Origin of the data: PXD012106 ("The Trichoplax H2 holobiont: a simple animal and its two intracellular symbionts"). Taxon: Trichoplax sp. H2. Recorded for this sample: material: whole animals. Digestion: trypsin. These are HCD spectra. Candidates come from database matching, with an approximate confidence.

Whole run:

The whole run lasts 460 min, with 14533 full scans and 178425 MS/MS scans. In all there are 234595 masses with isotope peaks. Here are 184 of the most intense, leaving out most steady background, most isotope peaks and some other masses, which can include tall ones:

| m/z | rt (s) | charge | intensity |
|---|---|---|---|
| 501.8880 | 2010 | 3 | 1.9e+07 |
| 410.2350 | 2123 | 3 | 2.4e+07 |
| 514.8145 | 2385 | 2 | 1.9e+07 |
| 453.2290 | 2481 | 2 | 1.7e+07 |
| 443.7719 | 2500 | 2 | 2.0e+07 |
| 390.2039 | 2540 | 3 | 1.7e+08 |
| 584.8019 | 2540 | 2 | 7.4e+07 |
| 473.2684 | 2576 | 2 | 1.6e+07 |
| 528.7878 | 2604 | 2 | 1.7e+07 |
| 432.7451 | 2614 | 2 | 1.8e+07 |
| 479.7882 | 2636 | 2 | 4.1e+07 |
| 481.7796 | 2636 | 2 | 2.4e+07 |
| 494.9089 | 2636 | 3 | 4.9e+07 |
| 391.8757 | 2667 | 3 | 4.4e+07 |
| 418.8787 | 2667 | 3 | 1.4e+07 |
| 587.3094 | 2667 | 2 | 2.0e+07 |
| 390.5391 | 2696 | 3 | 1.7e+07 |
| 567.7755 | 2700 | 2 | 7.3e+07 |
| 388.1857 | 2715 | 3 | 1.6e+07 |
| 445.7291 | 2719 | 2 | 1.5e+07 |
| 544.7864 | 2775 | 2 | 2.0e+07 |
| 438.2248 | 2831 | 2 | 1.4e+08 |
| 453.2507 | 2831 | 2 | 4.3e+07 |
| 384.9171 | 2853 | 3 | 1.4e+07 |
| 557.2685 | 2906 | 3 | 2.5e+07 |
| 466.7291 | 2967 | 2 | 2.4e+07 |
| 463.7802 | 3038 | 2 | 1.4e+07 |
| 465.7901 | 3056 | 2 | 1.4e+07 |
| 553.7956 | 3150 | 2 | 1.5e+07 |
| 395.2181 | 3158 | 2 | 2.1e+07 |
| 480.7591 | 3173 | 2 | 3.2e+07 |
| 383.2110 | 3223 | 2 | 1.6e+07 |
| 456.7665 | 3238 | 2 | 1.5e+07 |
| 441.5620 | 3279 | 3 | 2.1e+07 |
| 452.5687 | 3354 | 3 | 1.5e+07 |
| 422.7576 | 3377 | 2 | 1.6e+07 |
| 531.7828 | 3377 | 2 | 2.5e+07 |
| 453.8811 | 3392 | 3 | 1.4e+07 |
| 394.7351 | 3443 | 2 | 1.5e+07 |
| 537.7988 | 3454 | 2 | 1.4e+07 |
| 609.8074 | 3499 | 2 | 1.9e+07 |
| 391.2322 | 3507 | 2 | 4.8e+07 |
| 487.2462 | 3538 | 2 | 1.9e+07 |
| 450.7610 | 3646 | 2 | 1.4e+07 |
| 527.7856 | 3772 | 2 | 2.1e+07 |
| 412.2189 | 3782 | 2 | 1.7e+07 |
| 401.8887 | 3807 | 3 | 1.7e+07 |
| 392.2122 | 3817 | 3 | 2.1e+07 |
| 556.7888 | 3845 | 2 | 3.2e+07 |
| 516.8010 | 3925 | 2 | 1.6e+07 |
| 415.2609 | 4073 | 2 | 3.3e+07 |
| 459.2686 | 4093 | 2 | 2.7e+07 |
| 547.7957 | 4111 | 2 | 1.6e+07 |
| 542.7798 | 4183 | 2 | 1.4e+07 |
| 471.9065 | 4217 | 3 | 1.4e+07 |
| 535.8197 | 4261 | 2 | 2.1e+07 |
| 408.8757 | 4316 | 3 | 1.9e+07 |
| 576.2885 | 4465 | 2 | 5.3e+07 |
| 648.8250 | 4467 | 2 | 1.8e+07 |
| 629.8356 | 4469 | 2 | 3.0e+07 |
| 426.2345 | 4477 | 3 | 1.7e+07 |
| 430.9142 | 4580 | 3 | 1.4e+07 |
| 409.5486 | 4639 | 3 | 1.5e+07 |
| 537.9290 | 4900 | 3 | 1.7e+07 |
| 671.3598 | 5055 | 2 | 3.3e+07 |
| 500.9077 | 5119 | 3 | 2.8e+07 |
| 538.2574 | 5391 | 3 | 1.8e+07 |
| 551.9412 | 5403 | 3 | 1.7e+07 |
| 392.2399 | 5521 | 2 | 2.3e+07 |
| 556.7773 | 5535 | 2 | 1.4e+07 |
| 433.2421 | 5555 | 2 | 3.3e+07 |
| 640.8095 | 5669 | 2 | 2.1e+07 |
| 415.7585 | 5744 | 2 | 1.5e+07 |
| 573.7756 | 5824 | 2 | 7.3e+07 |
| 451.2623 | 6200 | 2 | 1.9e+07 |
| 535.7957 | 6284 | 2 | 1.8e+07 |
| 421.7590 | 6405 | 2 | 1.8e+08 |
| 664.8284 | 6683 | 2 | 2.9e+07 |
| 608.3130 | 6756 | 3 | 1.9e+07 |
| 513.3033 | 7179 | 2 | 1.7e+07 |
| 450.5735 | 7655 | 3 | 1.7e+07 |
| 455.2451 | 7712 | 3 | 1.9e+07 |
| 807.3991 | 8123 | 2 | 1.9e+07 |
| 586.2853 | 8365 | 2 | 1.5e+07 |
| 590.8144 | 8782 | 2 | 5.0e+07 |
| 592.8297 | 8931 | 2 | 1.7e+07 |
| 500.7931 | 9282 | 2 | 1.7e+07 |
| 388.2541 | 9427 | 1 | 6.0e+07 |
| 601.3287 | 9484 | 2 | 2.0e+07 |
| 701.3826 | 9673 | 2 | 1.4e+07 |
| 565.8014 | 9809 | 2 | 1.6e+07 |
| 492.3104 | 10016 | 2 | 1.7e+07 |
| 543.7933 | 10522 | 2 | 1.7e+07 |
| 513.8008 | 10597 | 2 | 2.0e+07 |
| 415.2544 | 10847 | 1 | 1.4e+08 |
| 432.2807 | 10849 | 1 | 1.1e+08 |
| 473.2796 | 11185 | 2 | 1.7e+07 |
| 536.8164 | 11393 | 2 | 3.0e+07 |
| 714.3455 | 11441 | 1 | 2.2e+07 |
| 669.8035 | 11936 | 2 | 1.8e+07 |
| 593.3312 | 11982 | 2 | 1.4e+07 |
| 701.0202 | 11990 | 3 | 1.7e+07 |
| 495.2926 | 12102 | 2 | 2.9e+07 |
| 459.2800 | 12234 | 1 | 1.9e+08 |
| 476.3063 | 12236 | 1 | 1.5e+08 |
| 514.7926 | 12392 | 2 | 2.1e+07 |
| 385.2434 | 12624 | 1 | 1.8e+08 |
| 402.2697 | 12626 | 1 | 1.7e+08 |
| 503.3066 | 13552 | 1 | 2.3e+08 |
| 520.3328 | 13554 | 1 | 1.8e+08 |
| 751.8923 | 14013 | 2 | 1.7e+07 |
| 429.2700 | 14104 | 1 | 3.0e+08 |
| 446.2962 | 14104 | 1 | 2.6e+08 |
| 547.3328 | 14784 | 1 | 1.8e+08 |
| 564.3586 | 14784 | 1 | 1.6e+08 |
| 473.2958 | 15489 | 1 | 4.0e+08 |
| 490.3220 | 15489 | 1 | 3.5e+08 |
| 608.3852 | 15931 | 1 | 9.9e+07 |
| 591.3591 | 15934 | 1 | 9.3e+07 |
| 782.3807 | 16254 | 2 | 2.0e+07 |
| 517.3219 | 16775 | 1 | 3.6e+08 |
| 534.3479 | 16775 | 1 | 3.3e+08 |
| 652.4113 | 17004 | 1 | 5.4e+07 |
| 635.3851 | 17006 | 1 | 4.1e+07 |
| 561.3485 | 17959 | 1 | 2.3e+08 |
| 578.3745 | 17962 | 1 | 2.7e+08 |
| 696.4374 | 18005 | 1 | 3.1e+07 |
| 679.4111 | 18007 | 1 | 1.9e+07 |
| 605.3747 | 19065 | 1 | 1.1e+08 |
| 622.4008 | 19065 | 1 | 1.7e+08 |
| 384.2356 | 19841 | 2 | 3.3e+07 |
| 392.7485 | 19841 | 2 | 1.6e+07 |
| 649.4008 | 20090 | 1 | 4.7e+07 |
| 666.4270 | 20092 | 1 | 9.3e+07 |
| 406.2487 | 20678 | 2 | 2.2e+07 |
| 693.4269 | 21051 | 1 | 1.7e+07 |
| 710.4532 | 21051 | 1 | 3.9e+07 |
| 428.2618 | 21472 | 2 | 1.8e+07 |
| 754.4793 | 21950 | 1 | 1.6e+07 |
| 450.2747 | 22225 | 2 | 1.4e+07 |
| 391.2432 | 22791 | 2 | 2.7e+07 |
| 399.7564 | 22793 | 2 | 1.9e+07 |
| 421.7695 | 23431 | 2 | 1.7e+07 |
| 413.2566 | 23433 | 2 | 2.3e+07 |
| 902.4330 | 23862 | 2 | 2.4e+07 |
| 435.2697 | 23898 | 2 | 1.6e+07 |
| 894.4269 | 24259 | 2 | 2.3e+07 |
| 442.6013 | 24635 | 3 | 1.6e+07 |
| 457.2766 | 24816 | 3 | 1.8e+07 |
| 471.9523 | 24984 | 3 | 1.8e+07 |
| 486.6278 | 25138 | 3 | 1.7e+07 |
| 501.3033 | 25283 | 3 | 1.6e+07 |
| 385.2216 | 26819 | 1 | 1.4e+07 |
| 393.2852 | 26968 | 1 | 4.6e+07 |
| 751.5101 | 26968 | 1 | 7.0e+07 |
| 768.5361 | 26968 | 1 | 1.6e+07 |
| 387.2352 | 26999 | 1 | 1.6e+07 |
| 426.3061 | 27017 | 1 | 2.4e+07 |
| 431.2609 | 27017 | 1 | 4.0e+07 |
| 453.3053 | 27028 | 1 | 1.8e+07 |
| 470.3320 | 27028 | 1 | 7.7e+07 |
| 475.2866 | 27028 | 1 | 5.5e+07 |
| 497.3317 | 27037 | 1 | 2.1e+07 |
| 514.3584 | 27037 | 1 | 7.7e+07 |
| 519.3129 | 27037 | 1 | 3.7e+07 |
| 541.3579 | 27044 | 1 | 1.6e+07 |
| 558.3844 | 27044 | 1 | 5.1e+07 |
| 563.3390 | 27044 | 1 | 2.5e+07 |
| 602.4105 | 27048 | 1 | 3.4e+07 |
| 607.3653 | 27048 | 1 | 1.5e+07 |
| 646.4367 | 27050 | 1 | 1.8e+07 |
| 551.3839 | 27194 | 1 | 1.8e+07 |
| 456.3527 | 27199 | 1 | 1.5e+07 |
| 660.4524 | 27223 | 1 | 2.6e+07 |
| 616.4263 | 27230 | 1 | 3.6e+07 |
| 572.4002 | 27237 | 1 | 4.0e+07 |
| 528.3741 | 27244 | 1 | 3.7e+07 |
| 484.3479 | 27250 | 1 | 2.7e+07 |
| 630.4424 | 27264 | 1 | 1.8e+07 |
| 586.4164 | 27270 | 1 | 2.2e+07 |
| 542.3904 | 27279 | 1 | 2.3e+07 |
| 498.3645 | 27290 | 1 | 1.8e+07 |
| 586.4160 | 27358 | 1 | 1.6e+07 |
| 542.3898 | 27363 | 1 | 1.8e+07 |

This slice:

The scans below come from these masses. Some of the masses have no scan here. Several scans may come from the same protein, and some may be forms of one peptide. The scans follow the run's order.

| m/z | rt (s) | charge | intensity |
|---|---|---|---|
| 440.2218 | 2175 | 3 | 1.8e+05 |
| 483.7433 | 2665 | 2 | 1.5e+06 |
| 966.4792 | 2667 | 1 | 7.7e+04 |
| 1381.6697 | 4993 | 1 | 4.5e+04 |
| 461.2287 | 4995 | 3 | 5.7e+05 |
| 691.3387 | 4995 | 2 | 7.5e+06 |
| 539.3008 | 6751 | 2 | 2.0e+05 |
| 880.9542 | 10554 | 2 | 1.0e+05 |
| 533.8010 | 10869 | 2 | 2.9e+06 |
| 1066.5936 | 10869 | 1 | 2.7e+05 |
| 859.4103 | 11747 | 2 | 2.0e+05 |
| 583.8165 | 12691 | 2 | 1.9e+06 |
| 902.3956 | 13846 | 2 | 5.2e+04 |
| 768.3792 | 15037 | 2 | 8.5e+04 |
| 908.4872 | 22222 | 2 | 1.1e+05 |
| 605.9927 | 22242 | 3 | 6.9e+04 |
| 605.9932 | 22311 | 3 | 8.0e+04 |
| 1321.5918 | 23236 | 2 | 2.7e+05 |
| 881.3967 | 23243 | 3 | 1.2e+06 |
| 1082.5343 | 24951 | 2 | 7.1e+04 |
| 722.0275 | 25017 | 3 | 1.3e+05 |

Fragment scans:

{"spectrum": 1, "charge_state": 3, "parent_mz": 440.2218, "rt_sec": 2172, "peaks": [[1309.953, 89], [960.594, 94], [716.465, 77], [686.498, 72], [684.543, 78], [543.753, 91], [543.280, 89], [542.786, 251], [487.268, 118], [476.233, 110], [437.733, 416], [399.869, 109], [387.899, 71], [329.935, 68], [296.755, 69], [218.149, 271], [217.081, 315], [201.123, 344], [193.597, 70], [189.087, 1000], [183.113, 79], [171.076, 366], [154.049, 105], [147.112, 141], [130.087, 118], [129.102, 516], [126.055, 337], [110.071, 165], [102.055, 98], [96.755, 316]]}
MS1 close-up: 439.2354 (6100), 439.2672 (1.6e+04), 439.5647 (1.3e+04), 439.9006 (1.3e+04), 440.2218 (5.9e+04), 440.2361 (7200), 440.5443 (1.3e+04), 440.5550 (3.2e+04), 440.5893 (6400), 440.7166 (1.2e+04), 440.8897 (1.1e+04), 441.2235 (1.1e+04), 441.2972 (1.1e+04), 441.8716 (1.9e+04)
Explained peaks: no ion series assigned
Plausible peptides: unknown

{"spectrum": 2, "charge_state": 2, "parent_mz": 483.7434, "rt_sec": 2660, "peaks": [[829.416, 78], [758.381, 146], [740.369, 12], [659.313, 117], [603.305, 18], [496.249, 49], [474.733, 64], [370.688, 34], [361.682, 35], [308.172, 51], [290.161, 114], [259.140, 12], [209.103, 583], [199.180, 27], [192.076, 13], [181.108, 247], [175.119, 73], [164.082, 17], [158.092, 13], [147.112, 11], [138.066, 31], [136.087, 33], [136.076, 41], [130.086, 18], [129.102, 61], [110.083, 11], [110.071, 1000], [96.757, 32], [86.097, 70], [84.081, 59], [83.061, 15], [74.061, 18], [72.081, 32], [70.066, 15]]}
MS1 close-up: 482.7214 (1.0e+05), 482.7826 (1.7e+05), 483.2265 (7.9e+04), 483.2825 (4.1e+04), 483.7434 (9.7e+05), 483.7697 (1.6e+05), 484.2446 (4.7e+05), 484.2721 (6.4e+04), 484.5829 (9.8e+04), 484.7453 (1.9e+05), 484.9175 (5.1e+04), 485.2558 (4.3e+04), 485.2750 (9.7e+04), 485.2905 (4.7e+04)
Explained peaks:
mz,ion
175.119,y1
496.249,y4
659.313,y5
758.381,y6
829.416,y7
209.103,b2
308.172,b3
158.092,y1-NH3
259.140,y2-NH3
740.369,y6-H2O
370.688,y6-H2O^2+
290.161,b3-H2O
181.108,a2
474.733,precursor-H2O^2+
72.081,immonium V
74.061,immonium T
110.071,immonium H
136.076,immonium Y
Plausible peptides:
- HAVYGYTR: 0.99
From: 15-hydroxyprostaglandin dehydrogenase [NAD(+)] (TRIADDRAFT_37607, B3RVY5, Trichoplax adhaerens)

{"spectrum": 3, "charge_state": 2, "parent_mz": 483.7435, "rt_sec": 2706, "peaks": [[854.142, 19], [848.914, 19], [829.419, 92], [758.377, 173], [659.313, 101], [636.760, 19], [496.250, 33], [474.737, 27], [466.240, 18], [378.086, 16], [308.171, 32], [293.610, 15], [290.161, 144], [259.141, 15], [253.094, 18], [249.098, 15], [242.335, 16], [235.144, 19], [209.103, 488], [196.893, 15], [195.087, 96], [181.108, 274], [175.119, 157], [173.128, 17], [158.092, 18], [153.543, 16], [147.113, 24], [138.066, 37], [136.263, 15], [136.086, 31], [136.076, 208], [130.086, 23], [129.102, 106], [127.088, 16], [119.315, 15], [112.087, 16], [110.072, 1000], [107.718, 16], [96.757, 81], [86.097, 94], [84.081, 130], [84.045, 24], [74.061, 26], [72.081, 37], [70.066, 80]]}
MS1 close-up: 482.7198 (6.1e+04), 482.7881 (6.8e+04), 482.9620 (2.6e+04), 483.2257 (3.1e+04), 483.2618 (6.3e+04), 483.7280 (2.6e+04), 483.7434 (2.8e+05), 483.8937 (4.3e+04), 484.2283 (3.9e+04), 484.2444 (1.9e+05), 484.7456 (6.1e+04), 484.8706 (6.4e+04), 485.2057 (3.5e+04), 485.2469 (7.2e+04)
Same precursor as scan 2. The peaks in common include that scan's b2, b3, y1, y4, y5, y6 and y7.
Explained peaks:
mz,ion
175.119,y1
496.250,y4
659.313,y5
758.377,y6
829.419,y7
209.103,b2
308.171,b3
158.092,y1-NH3
259.141,y2-NH3
290.161,b3-H2O
181.108,a2
474.737,precursor-H2O^2+
72.081,immonium V
74.061,immonium T
110.072,immonium H
112.087,immonium R-NH3
136.076,immonium Y
Plausible peptides:
- HAVYGYTR: 0.99
From: 15-hydroxyprostaglandin dehydrogenase [NAD(+)] (TRIADDRAFT_37607, B3RVY5, Trichoplax adhaerens)

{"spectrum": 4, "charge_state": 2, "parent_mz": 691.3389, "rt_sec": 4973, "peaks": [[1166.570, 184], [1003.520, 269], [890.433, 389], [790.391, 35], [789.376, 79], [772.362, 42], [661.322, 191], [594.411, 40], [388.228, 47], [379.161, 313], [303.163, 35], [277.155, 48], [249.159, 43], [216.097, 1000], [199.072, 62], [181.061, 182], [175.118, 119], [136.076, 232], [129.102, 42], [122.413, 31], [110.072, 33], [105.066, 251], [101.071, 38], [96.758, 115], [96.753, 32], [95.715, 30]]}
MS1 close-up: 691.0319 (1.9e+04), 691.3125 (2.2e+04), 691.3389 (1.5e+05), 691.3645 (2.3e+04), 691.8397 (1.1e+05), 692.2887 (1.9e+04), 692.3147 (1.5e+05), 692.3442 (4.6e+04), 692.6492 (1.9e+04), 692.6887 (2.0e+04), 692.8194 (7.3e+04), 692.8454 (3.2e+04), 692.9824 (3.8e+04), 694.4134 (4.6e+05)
Explained peaks:
mz,ion
175.118,y1
388.228,y3
661.322,y6
789.376,y7
890.433,y8
1003.520,y9
1166.570,y10
216.097,b2
379.161,b3
772.362,y7-NH3
199.072,b2-NH3
249.159,internal YL-CO
277.155,internal YL
101.071,immonium Q
136.076,immonium Y
Plausible peptides:
- SQYLTQGTDNVR: 0.99
From: 15-hydroxyprostaglandin dehydrogenase [NAD(+)] (TRIADDRAFT_37607, B3RVY5, Trichoplax adhaerens)

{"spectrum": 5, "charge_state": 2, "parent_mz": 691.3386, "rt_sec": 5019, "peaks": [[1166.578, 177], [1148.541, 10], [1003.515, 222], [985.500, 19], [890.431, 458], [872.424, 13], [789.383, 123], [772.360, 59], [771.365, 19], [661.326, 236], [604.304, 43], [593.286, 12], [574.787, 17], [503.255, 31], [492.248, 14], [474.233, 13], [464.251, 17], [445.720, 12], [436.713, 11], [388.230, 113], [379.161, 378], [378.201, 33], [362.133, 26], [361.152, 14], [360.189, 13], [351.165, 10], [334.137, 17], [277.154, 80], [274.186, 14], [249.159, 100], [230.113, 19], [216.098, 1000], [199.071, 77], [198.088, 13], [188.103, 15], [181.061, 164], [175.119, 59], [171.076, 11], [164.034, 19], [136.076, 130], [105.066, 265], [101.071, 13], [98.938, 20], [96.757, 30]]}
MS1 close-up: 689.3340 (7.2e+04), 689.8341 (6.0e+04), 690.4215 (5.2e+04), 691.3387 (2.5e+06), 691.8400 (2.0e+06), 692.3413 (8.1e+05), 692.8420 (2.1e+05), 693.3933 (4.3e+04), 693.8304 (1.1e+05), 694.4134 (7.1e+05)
The same precursor as scan 4. Recurring here: that scan's b3, y1, y3, y6, y7, y8, y9 and y10.
Explained peaks:
mz,ion
175.119,y1
274.186,y2
388.230,y3
503.255,y4
604.304,y5
661.326,y6
789.383,y7
890.431,y8
445.720,y8^2+
1003.515,y9
1166.578,y10
216.098,b2
379.161,b3
492.248,b4
593.286,b5
772.360,y7-NH3
872.424,y8-H2O
436.713,y8-H2O^2+
985.500,y9-H2O
574.787,y10-H2O^2+
198.088,b2-H2O
199.071,b2-NH3
361.152,b3-H2O
362.133,b3-NH3
474.233,b4-H2O
188.103,a2
351.165,a3
464.251,a4
230.113,internal TQ
249.159,internal YL-CO
277.154,internal YL
360.189,internal YLT-H2O
378.201,internal YLT
101.071,immonium Q
136.076,immonium Y
Plausible peptides:
- SQYLTQGTDNVR: 0.99
From: 15-hydroxyprostaglandin dehydrogenase [NAD(+)] (TRIADDRAFT_37607, B3RVY5, Trichoplax adhaerens)

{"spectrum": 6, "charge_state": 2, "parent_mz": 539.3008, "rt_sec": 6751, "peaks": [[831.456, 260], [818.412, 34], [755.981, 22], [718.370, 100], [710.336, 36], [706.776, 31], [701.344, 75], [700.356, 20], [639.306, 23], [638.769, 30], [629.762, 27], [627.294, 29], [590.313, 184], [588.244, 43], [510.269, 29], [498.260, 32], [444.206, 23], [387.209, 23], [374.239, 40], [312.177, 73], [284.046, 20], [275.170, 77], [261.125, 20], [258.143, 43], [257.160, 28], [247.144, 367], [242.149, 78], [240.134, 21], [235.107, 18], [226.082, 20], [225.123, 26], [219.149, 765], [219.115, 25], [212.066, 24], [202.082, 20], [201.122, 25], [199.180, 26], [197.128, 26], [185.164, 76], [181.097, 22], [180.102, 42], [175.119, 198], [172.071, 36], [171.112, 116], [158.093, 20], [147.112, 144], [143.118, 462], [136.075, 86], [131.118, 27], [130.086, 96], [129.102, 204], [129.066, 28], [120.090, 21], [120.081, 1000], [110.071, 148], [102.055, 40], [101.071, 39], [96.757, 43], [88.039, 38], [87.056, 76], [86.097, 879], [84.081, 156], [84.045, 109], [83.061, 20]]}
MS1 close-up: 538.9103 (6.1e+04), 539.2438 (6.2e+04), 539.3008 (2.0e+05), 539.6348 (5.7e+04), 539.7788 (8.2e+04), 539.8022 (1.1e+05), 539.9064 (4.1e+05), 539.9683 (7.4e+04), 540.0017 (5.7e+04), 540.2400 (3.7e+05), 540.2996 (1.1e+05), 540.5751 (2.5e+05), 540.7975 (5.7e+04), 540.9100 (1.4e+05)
Explained peaks:
mz,ion
147.112,y1
275.170,y2
374.239,y3
590.313,y5
718.370,y6
831.456,y7
247.144,b2
129.102,y1-H2O
130.086,y1-NH3
257.160,y2-H2O
258.143,y2-NH3
700.356,y6-H2O
701.344,y6-NH3
219.149,a2
242.149,internal IQ
444.206,internal QSEV
84.045,immonium E-H2O
84.081,immonium K-NH3
86.097,immonium L/I
101.071,immonium Q
102.055,immonium E
120.081,immonium F
Plausible peptides:
- FVIQSEVQK: 0.99
From: Methionine--tRNA ligase, cytoplasmic (TRIADDRAFT_31114, B3S8S1, Trichoplax adhaerens)

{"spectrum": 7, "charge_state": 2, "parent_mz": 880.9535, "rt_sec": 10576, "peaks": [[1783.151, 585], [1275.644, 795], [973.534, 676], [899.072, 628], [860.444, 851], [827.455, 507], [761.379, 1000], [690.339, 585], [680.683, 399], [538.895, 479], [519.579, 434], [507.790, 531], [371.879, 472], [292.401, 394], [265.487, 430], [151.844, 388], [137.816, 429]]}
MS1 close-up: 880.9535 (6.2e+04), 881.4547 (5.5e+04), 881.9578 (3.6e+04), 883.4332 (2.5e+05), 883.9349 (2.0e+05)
Explained peaks: no ion series assigned
Plausible peptides: none found

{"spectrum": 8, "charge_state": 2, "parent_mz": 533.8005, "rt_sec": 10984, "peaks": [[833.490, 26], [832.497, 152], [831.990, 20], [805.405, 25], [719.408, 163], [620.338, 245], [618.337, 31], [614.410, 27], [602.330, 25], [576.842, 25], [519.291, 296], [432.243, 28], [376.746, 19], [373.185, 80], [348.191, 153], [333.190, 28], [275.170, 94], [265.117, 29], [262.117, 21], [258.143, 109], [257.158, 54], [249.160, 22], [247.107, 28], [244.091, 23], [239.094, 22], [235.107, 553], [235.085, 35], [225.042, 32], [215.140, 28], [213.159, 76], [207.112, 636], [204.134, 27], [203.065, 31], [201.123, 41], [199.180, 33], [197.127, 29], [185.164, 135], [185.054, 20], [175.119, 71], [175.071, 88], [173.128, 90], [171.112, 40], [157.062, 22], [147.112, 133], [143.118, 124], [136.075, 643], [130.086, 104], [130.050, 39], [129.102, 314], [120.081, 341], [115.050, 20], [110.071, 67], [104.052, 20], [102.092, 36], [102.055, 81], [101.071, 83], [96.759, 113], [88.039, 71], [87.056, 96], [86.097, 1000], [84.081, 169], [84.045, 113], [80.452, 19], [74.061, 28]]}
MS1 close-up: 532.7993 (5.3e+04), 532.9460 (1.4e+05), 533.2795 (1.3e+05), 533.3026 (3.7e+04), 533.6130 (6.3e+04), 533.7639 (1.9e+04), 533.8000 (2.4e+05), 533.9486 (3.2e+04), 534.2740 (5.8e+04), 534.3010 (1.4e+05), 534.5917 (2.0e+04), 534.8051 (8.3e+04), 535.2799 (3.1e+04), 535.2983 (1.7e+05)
Explained peaks:
mz,ion
147.112,y1
275.170,y2
519.291,y4
620.338,y5
719.408,y6
832.497,y7
235.107,b2
348.191,b3
129.102,y1-H2O
130.086,y1-NH3
257.158,y2-H2O
258.143,y2-NH3
602.330,y5-H2O
207.112,a2
173.128,internal VT-CO
185.164,internal LV-CO
201.123,internal VT
213.159,internal LV
373.185,internal PFQ
74.061,immonium T
84.045,immonium Q-NH3
84.081,immonium K-NH3
86.097,immonium L/I
101.071,immonium Q
120.081,immonium F
136.075,immonium Y
Plausible peptides:
- AYLVTPFQK: 0.99
From: 15-hydroxyprostaglandin dehydrogenase [NAD(+)] (TRIADDRAFT_37607, B3RVY5, Trichoplax adhaerens)

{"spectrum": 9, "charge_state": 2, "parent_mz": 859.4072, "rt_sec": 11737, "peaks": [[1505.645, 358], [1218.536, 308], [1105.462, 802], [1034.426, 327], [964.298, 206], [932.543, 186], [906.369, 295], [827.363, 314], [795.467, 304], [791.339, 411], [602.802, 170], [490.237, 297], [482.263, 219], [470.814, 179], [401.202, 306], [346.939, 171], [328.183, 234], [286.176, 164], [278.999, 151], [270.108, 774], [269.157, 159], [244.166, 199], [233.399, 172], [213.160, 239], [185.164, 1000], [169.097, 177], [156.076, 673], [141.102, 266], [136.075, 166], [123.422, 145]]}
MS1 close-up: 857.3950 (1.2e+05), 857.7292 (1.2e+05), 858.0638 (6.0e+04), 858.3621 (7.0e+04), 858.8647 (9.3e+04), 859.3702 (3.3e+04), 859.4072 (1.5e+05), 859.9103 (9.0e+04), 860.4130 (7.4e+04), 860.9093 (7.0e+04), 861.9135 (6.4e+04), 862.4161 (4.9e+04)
Explained peaks:
mz,ion
490.237,y4
791.339,y6
906.369,y7
1034.426,y8
1105.462,y9
1218.536,y10
1505.645,y13
213.160,b2
328.183,b3
482.263,b5-H2O
185.164,a2
286.176,internal TAL
401.202,internal DTAL
Plausible peptides:
- LVDTALAQDWDNSNR: 0.99
From: 15-hydroxyprostaglandin dehydrogenase [NAD(+)] (TRIADDRAFT_37607, B3RVY5, Trichoplax adhaerens)

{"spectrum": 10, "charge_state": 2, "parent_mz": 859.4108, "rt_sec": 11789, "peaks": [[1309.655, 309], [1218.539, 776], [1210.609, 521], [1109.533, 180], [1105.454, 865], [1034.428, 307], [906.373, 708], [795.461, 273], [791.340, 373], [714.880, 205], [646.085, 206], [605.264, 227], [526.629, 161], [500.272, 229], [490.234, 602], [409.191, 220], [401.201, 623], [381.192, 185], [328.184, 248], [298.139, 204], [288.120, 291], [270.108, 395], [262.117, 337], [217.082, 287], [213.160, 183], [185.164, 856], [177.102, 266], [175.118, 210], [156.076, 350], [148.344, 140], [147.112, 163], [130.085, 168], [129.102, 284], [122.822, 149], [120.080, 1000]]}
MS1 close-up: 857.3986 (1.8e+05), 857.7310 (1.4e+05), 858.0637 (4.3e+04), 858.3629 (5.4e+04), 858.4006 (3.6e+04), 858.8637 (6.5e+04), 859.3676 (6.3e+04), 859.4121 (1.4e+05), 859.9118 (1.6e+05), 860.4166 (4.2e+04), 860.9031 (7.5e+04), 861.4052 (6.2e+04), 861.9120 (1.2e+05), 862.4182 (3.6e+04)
The same precursor as scan 9. The peaks in common include that scan's b2, b3, y4, y6, y7, y8, y9 and y10.
Explained peaks:
mz,ion
175.118,y1
490.234,y4
605.264,y5
791.340,y6
906.373,y7
1034.428,y8
1105.454,y9
1218.539,y10
213.160,b2
328.184,b3
500.272,b5
185.164,a2
217.082,internal DT
270.108,internal DTA-H2O
288.120,internal DTA
401.201,internal DTAL
Plausible peptides:
- LVDTALAQDWDNSNR: 0.99
From: 15-hydroxyprostaglandin dehydrogenase [NAD(+)] (TRIADDRAFT_37607, B3RVY5, Trichoplax adhaerens)

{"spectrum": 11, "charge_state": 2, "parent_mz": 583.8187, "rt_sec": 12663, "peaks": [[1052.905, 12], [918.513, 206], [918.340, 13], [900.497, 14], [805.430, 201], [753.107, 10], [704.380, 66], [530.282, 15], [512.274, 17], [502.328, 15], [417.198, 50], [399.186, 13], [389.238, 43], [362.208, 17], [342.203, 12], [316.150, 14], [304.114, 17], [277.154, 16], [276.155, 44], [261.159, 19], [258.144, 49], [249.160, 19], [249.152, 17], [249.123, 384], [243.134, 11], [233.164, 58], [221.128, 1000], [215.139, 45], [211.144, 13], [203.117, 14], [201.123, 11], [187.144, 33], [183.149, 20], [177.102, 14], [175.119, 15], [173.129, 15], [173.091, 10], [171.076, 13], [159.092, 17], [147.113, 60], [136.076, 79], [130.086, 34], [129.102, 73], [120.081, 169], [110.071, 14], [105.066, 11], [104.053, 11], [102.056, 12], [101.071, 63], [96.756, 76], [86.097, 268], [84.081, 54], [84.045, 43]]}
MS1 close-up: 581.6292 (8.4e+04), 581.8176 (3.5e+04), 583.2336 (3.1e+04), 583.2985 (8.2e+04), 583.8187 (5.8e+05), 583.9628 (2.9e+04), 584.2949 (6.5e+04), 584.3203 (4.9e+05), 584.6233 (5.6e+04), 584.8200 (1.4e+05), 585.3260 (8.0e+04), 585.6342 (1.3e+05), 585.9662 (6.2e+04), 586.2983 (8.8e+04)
Explained peaks:
mz,ion
147.113,y1
276.155,y2
389.238,y3
502.328,y4
704.380,y6
805.430,y7
918.513,y8
249.123,b2
362.208,b3
129.102,y1-H2O
130.086,y1-NH3
258.144,y2-H2O
900.497,y8-H2O
221.128,a2
187.144,internal LT-CO
215.139,internal LT
233.164,internal FL-CO
243.134,internal IE
261.159,internal FL
304.114,internal TSD
316.150,internal SDL
342.203,internal DLI
417.198,internal LTSD
84.045,immonium E-H2O
84.081,immonium K-NH3
86.097,immonium L/I
102.056,immonium E
120.081,immonium F
Plausible peptides:
- TFLTSDLIEK: 0.99
From: 15-hydroxyprostaglandin dehydrogenase [NAD(+)] (TRIADDRAFT_37607, B3RVY5, Trichoplax adhaerens)

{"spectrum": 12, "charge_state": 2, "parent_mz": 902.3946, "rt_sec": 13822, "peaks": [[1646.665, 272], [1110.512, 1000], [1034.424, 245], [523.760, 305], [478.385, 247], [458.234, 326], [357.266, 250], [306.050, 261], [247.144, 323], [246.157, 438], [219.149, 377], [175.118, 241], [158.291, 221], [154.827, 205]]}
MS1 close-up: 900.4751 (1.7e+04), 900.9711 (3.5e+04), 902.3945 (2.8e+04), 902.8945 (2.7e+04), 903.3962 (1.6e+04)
Explained peaks:
mz,ion
175.118,y1
246.157,y2
458.234,y4
1110.512,y9
247.144,b2
219.149,a2
Plausible peptides:
- FVEGTC(cam)PFC(cam)TFPDAR: 0.90
From: Methionine--tRNA ligase, cytoplasmic (TRIADDRAFT_31114, B3S8S1, Trichoplax adhaerens)

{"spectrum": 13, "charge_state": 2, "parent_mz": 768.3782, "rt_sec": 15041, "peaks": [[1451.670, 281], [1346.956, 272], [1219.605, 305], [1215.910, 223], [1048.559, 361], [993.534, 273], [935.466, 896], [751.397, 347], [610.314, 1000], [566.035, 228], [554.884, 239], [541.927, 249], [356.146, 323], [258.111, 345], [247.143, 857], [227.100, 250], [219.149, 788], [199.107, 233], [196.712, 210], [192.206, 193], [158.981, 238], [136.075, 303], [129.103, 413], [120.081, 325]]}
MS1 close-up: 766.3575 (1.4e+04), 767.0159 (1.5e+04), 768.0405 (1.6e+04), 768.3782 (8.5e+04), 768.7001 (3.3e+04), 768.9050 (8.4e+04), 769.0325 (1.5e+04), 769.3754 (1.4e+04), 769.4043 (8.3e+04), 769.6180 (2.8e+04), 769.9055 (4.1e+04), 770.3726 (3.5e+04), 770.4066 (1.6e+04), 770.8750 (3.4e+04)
Explained peaks:
mz,ion
935.466,y7
1048.559,y8
258.111,b2
120.081,immonium F
Plausible peptides:
- EQTEIAQDIFWR: 0.90
From: Methionine--tRNA ligase, cytoplasmic (TRIADDRAFT_31114, B3S8S1, Trichoplax adhaerens)

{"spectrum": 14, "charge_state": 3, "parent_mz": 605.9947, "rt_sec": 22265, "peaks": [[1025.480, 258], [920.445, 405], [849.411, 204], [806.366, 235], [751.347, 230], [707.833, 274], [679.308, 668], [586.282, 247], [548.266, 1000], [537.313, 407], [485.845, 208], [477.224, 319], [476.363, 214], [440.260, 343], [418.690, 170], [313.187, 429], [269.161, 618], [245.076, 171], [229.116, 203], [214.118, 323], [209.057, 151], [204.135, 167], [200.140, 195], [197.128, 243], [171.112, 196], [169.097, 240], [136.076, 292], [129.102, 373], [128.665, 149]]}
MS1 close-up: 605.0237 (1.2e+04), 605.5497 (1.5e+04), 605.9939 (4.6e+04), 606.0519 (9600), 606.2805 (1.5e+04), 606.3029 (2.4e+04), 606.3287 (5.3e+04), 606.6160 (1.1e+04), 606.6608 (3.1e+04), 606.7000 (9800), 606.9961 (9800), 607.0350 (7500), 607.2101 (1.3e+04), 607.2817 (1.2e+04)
Explained peaks:
mz,ion
477.224,y5
548.266,y6
679.308,y7
849.411,y9
920.445,y10
214.118,b3
313.187,b4
129.102,y1-H2O
Plausible peptides:
- GGVVVNLASVAGLMAGEGSK: 0.90
From: 15-hydroxyprostaglandin dehydrogenase [NAD(+)] (TRIADDRAFT_37607, B3RVY5, Trichoplax adhaerens)

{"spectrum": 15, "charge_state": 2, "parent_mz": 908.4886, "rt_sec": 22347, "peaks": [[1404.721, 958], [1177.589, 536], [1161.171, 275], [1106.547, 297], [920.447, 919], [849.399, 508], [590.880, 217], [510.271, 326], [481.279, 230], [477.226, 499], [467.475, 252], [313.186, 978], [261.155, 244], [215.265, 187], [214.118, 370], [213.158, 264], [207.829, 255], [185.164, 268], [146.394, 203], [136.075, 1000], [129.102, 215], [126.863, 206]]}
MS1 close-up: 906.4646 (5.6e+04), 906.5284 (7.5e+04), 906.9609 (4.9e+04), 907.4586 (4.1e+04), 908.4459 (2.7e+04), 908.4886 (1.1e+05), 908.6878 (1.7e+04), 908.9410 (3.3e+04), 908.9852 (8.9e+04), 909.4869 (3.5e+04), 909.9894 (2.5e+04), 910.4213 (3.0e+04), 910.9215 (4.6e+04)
Same neutral mass as scan 14, in a different charge state. The peaks in common include scan 14's b3, b4, y5, y9 and y10.
Explained peaks:
mz,ion
477.226,y5
849.399,y9
920.447,y10
510.271,y11^2+
1106.547,y12
1177.589,y13
1404.721,y15
214.118,b3
313.186,b4
129.102,y1-H2O
Plausible peptides:
- GGVVVNLASVAGLMAGEGSK: 0.90
From: 15-hydroxyprostaglandin dehydrogenase [NAD(+)] (TRIADDRAFT_37607, B3RVY5, Trichoplax adhaerens)

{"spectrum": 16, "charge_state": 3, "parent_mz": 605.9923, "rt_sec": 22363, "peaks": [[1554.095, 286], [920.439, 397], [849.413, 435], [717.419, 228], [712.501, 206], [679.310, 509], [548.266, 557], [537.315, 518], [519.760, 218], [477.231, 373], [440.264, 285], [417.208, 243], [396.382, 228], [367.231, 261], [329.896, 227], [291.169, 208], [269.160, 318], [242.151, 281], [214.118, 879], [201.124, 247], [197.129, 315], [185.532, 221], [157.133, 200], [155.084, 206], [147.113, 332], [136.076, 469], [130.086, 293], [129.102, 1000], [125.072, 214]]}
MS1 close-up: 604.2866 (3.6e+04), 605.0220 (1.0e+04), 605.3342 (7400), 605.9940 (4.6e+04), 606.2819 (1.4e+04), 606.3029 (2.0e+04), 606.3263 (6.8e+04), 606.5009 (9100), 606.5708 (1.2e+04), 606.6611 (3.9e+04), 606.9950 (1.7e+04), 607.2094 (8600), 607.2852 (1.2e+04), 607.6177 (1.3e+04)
The same precursor as scan 14, but 2 min later. Recurring here: scan 14's b3, y5, y6, y7, y9 and y10.
Explained peaks:
mz,ion
147.113,y1
291.169,y3
477.231,y5
548.266,y6
679.310,y7
849.413,y9
920.439,y10
214.118,b3
129.102,y1-H2O
130.086,y1-NH3
242.151,internal AGL
Plausible peptides:
- GGVVVNLASVAGLMAGEGSK: 0.90
From: 15-hydroxyprostaglandin dehydrogenase [NAD(+)] (TRIADDRAFT_37607, B3RVY5, Trichoplax adhaerens)

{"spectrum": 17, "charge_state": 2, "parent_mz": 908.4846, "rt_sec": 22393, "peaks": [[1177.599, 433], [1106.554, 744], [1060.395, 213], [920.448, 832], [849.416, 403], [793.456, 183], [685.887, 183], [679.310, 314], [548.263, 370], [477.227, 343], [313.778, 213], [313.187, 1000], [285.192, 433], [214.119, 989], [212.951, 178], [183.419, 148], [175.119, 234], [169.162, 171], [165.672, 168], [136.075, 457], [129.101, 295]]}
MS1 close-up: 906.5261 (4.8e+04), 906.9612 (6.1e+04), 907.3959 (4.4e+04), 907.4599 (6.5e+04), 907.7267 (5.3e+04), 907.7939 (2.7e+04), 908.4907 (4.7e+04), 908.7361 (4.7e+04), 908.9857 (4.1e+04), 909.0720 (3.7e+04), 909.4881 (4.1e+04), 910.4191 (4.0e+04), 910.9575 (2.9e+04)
The same neutral mass as scan 16, in a different charge state. The peaks in common include scan 16's b3, y5, y6, y7, y9 and y10.
Explained peaks:
mz,ion
477.227,y5
548.263,y6
679.310,y7
849.416,y9
920.448,y10
1106.554,y12
1177.599,y13
214.119,b3
313.187,b4
129.101,y1-H2O
285.192,a4
Plausible peptides:
- GGVVVNLASVAGLMAGEGSK: 0.90
From: 15-hydroxyprostaglandin dehydrogenase [NAD(+)] (TRIADDRAFT_37607, B3RVY5, Trichoplax adhaerens)

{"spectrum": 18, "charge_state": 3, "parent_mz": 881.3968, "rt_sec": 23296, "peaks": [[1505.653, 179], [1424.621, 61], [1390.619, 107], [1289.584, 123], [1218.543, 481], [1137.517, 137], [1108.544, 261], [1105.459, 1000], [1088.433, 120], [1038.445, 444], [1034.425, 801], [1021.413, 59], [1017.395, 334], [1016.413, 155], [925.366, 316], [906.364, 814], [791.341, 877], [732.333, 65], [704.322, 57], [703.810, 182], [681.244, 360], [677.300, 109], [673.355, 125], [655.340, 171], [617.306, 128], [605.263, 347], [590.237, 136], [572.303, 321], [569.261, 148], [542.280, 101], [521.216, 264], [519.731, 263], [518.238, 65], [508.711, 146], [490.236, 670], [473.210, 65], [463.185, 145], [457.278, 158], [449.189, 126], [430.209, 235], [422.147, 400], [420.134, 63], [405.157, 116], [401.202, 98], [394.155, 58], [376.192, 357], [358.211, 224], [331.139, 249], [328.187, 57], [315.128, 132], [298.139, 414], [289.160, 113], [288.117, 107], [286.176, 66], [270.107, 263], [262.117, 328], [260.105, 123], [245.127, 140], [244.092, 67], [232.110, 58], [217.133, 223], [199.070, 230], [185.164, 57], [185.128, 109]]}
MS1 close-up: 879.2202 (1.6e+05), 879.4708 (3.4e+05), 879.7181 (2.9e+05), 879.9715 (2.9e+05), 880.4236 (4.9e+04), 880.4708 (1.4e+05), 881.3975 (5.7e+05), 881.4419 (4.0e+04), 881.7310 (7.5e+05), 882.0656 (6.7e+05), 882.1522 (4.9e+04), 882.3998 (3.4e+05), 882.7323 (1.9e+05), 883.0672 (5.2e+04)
Relative to scan 10, the neutral mass is about 924.36 Da heavier. Shared peaks include scan 10's y4, y5, y6, y7, y8, y9 and y10. Shifted by that mass: that scan's b2 to 1137.517 (b9 here), b5 to 1424.621 (b12 here).
Explained peaks:
mz,ion
289.160,y2
376.192,y3
490.236,y4
605.263,y5
791.341,y6
906.364,y7
1034.425,y8
1105.459,y9
1218.543,y10
1289.584,y11
1390.619,y12
1505.653,y13
262.117,b2
422.147,b3
521.216,b4
681.244,b5
925.366,b7
1038.445,b8
1137.517,b9
1424.621,b12
473.210,y4-NH3
1016.413,y8-H2O
1017.395,y8-NH3
508.711,y8-H2O^2+
1088.433,y9-NH3
1021.413,b8-NH3
394.155,a3
185.128,internal AL
217.133,internal PF-CO
232.110,internal C(cam)V-CO
244.092,internal QD
245.127,internal PF
260.105,internal C(cam)V
270.107,internal DTA-H2O
286.176,internal TAL
288.117,internal DTA
315.128,internal AQD
328.187,internal LVD
358.211,internal PFL
401.202,internal DTAL
405.157,internal C(cam)PF
420.134,internal C(cam)VC(cam)
457.278,internal PFLV
518.238,internal C(cam)PFL
572.303,internal PFLVD
673.355,internal PFLVDT
Plausible peptides:
- FNC(cam)VC(cam)PFLVDTALAQDWDNSNR: 0.99
From: 15-hydroxyprostaglandin dehydrogenase [NAD(+)] (TRIADDRAFT_37607, B3RVY5, Trichoplax adhaerens)

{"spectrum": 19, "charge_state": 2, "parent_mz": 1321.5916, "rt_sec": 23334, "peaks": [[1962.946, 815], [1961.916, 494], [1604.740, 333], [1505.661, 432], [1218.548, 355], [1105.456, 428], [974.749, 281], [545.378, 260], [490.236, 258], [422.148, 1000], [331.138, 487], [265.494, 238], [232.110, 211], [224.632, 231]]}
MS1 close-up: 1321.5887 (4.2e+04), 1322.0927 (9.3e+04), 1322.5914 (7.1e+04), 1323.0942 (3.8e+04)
The same neutral mass as scan 18, at another charge. The peaks in common include that scan's b3, y4, y9, y10 and y13.
Explained peaks:
mz,ion
490.236,y4
1105.456,y9
1218.548,y10
1505.661,y13
1604.740,y14
1961.916,y17
422.148,b3
Plausible peptides:
- FNC(cam)VC(cam)PFLVDTALAQDWDNSNR: 0.90
From: 15-hydroxyprostaglandin dehydrogenase [NAD(+)] (TRIADDRAFT_37607, B3RVY5, Trichoplax adhaerens)

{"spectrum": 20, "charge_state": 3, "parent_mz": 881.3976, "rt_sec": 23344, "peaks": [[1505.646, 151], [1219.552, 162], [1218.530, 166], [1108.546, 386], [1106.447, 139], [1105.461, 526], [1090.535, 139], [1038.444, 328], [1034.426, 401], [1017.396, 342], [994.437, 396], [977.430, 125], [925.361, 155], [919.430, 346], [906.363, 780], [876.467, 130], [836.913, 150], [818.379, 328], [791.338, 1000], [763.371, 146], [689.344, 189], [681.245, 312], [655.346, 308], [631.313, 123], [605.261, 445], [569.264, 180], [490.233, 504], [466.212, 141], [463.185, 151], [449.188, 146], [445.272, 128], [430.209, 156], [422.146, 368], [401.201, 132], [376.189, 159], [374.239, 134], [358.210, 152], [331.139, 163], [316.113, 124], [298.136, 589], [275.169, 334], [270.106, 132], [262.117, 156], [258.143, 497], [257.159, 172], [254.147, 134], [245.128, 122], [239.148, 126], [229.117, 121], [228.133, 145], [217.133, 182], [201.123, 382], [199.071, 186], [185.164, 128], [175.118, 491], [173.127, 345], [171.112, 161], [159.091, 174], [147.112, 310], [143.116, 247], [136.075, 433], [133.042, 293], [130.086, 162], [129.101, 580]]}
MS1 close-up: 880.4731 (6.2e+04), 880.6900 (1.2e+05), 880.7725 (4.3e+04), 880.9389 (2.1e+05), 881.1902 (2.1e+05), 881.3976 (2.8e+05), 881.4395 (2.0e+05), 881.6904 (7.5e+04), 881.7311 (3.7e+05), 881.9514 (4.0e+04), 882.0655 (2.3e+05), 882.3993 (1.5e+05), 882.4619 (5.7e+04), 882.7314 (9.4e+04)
Same neutral mass as scan 19, at another charge and at about the same time. Recurring here: scan 19's b3, y4, y9, y10 and y13.
Explained peaks:
mz,ion
175.118,y1
376.189,y3
490.233,y4
605.261,y5
791.338,y6
906.363,y7
1034.426,y8
1105.461,y9
1218.530,y10
1505.646,y13
262.117,b2
422.146,b3
681.245,b5
925.361,b7
1038.444,b8
1017.396,y8-NH3
358.210,internal PFL
401.201,internal DTAL
133.042,immonium C(cam)
159.091,immonium W
Plausible peptides:
- FNC(cam)VC(cam)PFLVDTALAQDWDNSNR: 0.99
From: 15-hydroxyprostaglandin dehydrogenase [NAD(+)] (TRIADDRAFT_37607, B3RVY5, Trichoplax adhaerens)

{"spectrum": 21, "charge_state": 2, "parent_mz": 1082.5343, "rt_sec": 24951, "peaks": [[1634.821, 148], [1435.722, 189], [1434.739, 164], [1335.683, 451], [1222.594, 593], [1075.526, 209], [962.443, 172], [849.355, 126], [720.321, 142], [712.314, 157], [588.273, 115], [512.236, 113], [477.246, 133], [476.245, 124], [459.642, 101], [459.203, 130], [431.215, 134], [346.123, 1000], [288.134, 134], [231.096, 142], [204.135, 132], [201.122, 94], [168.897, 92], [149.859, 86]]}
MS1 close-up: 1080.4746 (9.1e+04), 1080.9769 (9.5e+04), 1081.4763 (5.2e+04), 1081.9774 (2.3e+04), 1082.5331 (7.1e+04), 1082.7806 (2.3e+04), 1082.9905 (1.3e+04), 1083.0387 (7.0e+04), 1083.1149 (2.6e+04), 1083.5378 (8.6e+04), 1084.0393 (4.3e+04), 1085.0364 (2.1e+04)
Explained peaks:
mz,ion
204.135,y2
476.245,y5
720.321,y7
849.355,y8
962.443,y9
1075.526,y10
1222.594,y11
1335.683,y12
1434.739,y13
1634.821,y15
231.096,b2
346.123,b3
459.203,b4
512.236,b5-H2O
712.314,b7-H2O
431.215,a4
Plausible peptides:
- TEDIAEAVIFLIEDESNAGK: 0.99
From: 15-hydroxyprostaglandin dehydrogenase [NAD(+)] (TRIADDRAFT_37607, B3RVY5, Trichoplax adhaerens)

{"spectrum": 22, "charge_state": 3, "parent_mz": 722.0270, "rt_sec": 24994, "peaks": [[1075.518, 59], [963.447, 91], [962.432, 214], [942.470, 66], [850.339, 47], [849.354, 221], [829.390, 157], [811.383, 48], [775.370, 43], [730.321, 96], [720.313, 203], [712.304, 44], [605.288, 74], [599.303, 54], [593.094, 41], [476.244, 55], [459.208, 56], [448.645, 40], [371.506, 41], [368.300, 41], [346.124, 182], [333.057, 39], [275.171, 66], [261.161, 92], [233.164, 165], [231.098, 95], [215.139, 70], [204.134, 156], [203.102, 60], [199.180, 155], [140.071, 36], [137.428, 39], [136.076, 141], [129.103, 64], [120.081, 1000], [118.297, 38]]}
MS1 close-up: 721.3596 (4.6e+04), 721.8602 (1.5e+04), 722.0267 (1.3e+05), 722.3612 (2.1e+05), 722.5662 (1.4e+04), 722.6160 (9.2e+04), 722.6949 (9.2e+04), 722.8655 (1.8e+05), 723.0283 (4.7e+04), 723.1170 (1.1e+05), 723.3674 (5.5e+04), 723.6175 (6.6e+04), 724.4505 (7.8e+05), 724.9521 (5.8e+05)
Same neutral mass as scan 21, at another charge. Shared peaks include scan 21's b3, b4, y2, y5, y7, y8, y9 and y10.
Explained peaks:
mz,ion
204.134,y2
275.171,y3
476.244,y5
605.288,y6
720.313,y7
849.354,y8
962.432,y9
1075.518,y10
231.098,b2
346.124,b3
459.208,b4
730.321,b7
829.390,b8
942.470,b9
129.103,y1-H2O
712.304,b7-H2O
811.383,b8-H2O
203.102,a2
233.164,internal IF-CO
261.161,internal IF
120.081,immonium F
Plausible peptides:
- TEDIAEAVIFLIEDESNAGK: 0.99
From: 15-hydroxyprostaglandin dehydrogenase [NAD(+)] (TRIADDRAFT_37607, B3RVY5, Trichoplax adhaerens)

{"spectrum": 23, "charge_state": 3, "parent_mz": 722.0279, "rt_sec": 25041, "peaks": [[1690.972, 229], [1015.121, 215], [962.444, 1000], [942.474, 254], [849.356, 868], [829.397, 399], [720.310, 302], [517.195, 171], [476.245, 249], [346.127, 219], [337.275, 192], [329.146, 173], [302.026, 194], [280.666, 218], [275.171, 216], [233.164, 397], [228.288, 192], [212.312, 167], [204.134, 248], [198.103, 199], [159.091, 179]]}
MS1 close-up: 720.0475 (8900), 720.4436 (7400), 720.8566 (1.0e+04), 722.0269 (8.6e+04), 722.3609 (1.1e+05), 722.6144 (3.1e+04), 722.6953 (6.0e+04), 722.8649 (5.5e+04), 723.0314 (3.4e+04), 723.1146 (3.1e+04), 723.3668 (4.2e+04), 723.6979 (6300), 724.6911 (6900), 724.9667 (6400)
The same precursor as scan 22. The peaks in common include scan 22's b8, b9, y2, y3, y5, y7, y8 and y9.
Explained peaks:
mz,ion
204.134,y2
275.171,y3
476.245,y5
720.310,y7
849.356,y8
962.444,y9
346.127,b3
829.397,b8
942.474,b9
Plausible peptides:
- TEDIAEAVIFLIEDESNAGK: 0.90
From: 15-hydroxyprostaglandin dehydrogenase [NAD(+)] (TRIADDRAFT_37607, B3RVY5, Trichoplax adhaerens)

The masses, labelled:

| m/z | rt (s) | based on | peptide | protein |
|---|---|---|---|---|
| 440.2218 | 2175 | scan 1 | unlabelled | - |
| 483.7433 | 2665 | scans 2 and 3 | HAVYGYTR | 15-hydroxyprostaglandin dehydrogenase [NAD(+)] (B3RVY5) |
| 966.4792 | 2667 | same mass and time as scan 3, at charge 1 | HAVYGYTR | 15-hydroxyprostaglandin dehydrogenase [NAD(+)] (B3RVY5) |
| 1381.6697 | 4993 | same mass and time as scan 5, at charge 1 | SQYLTQGTDNVR | 15-hydroxyprostaglandin dehydrogenase [NAD(+)] (B3RVY5) |
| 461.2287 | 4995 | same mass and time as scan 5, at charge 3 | SQYLTQGTDNVR | 15-hydroxyprostaglandin dehydrogenase [NAD(+)] (B3RVY5) |
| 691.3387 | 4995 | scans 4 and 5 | SQYLTQGTDNVR | 15-hydroxyprostaglandin dehydrogenase [NAD(+)] (B3RVY5) |
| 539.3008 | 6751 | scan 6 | FVIQSEVQK | Methionine--tRNA ligase, cytoplasmic (B3S8S1) |
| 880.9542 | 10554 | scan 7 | unlabelled | - |
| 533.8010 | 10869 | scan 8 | AYLVTPFQK | 15-hydroxyprostaglandin dehydrogenase [NAD(+)] (B3RVY5) |
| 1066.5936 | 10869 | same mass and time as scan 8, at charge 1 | AYLVTPFQK | 15-hydroxyprostaglandin dehydrogenase [NAD(+)] (B3RVY5) |
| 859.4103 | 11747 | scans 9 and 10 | LVDTALAQDWDNSNR | 15-hydroxyprostaglandin dehydrogenase [NAD(+)] (B3RVY5) |
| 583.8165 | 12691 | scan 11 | TFLTSDLIEK | 15-hydroxyprostaglandin dehydrogenase [NAD(+)] (B3RVY5) |
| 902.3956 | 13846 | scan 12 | FVEGTC(cam)PFC(cam)TFPDAR | Methionine--tRNA ligase, cytoplasmic (B3S8S1) |
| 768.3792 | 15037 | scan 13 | EQTEIAQDIFWR | Methionine--tRNA ligase, cytoplasmic (B3S8S1) |
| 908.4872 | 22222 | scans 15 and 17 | GGVVVNLASVAGLMAGEGSK | 15-hydroxyprostaglandin dehydrogenase [NAD(+)] (B3RVY5) |
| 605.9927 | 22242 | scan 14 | GGVVVNLASVAGLMAGEGSK | 15-hydroxyprostaglandin dehydrogenase [NAD(+)] (B3RVY5) |
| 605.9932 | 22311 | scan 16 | GGVVVNLASVAGLMAGEGSK | 15-hydroxyprostaglandin dehydrogenase [NAD(+)] (B3RVY5) |
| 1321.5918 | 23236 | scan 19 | FNC(cam)VC(cam)PFLVDTALAQDWDNSNR | 15-hydroxyprostaglandin dehydrogenase [NAD(+)] (B3RVY5) |
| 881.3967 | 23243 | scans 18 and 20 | FNC(cam)VC(cam)PFLVDTALAQDWDNSNR | 15-hydroxyprostaglandin dehydrogenase [NAD(+)] (B3RVY5) |
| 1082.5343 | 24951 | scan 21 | TEDIAEAVIFLIEDESNAGK | 15-hydroxyprostaglandin dehydrogenase [NAD(+)] (B3RVY5) |
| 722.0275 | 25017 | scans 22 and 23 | TEDIAEAVIFLIEDESNAGK | 15-hydroxyprostaglandin dehydrogenase [NAD(+)] (B3RVY5) |

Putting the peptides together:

- Scans 2, 3, 4, 5, 8, 9, 10, 11, 14, 15, 16, 17, 18, 19, 20, 21, 22 and 23: 8 peptides of 15-hydroxyprostaglandin dehydrogenase [NAD(+)] (TRIADDRAFT_37607, B3RVY5, Trichoplax adhaerens). These scans cover residues 132-151, 158-209 and 217-245 of its 257 residues.
- Scans 6, 12 and 13: 3 peptides of Methionine--tRNA ligase, cytoplasmic (TRIADDRAFT_31114, B3S8S1, Trichoplax adhaerens). These scans cover residues 223-234, 262-276 and 726-734 of its 761 residues.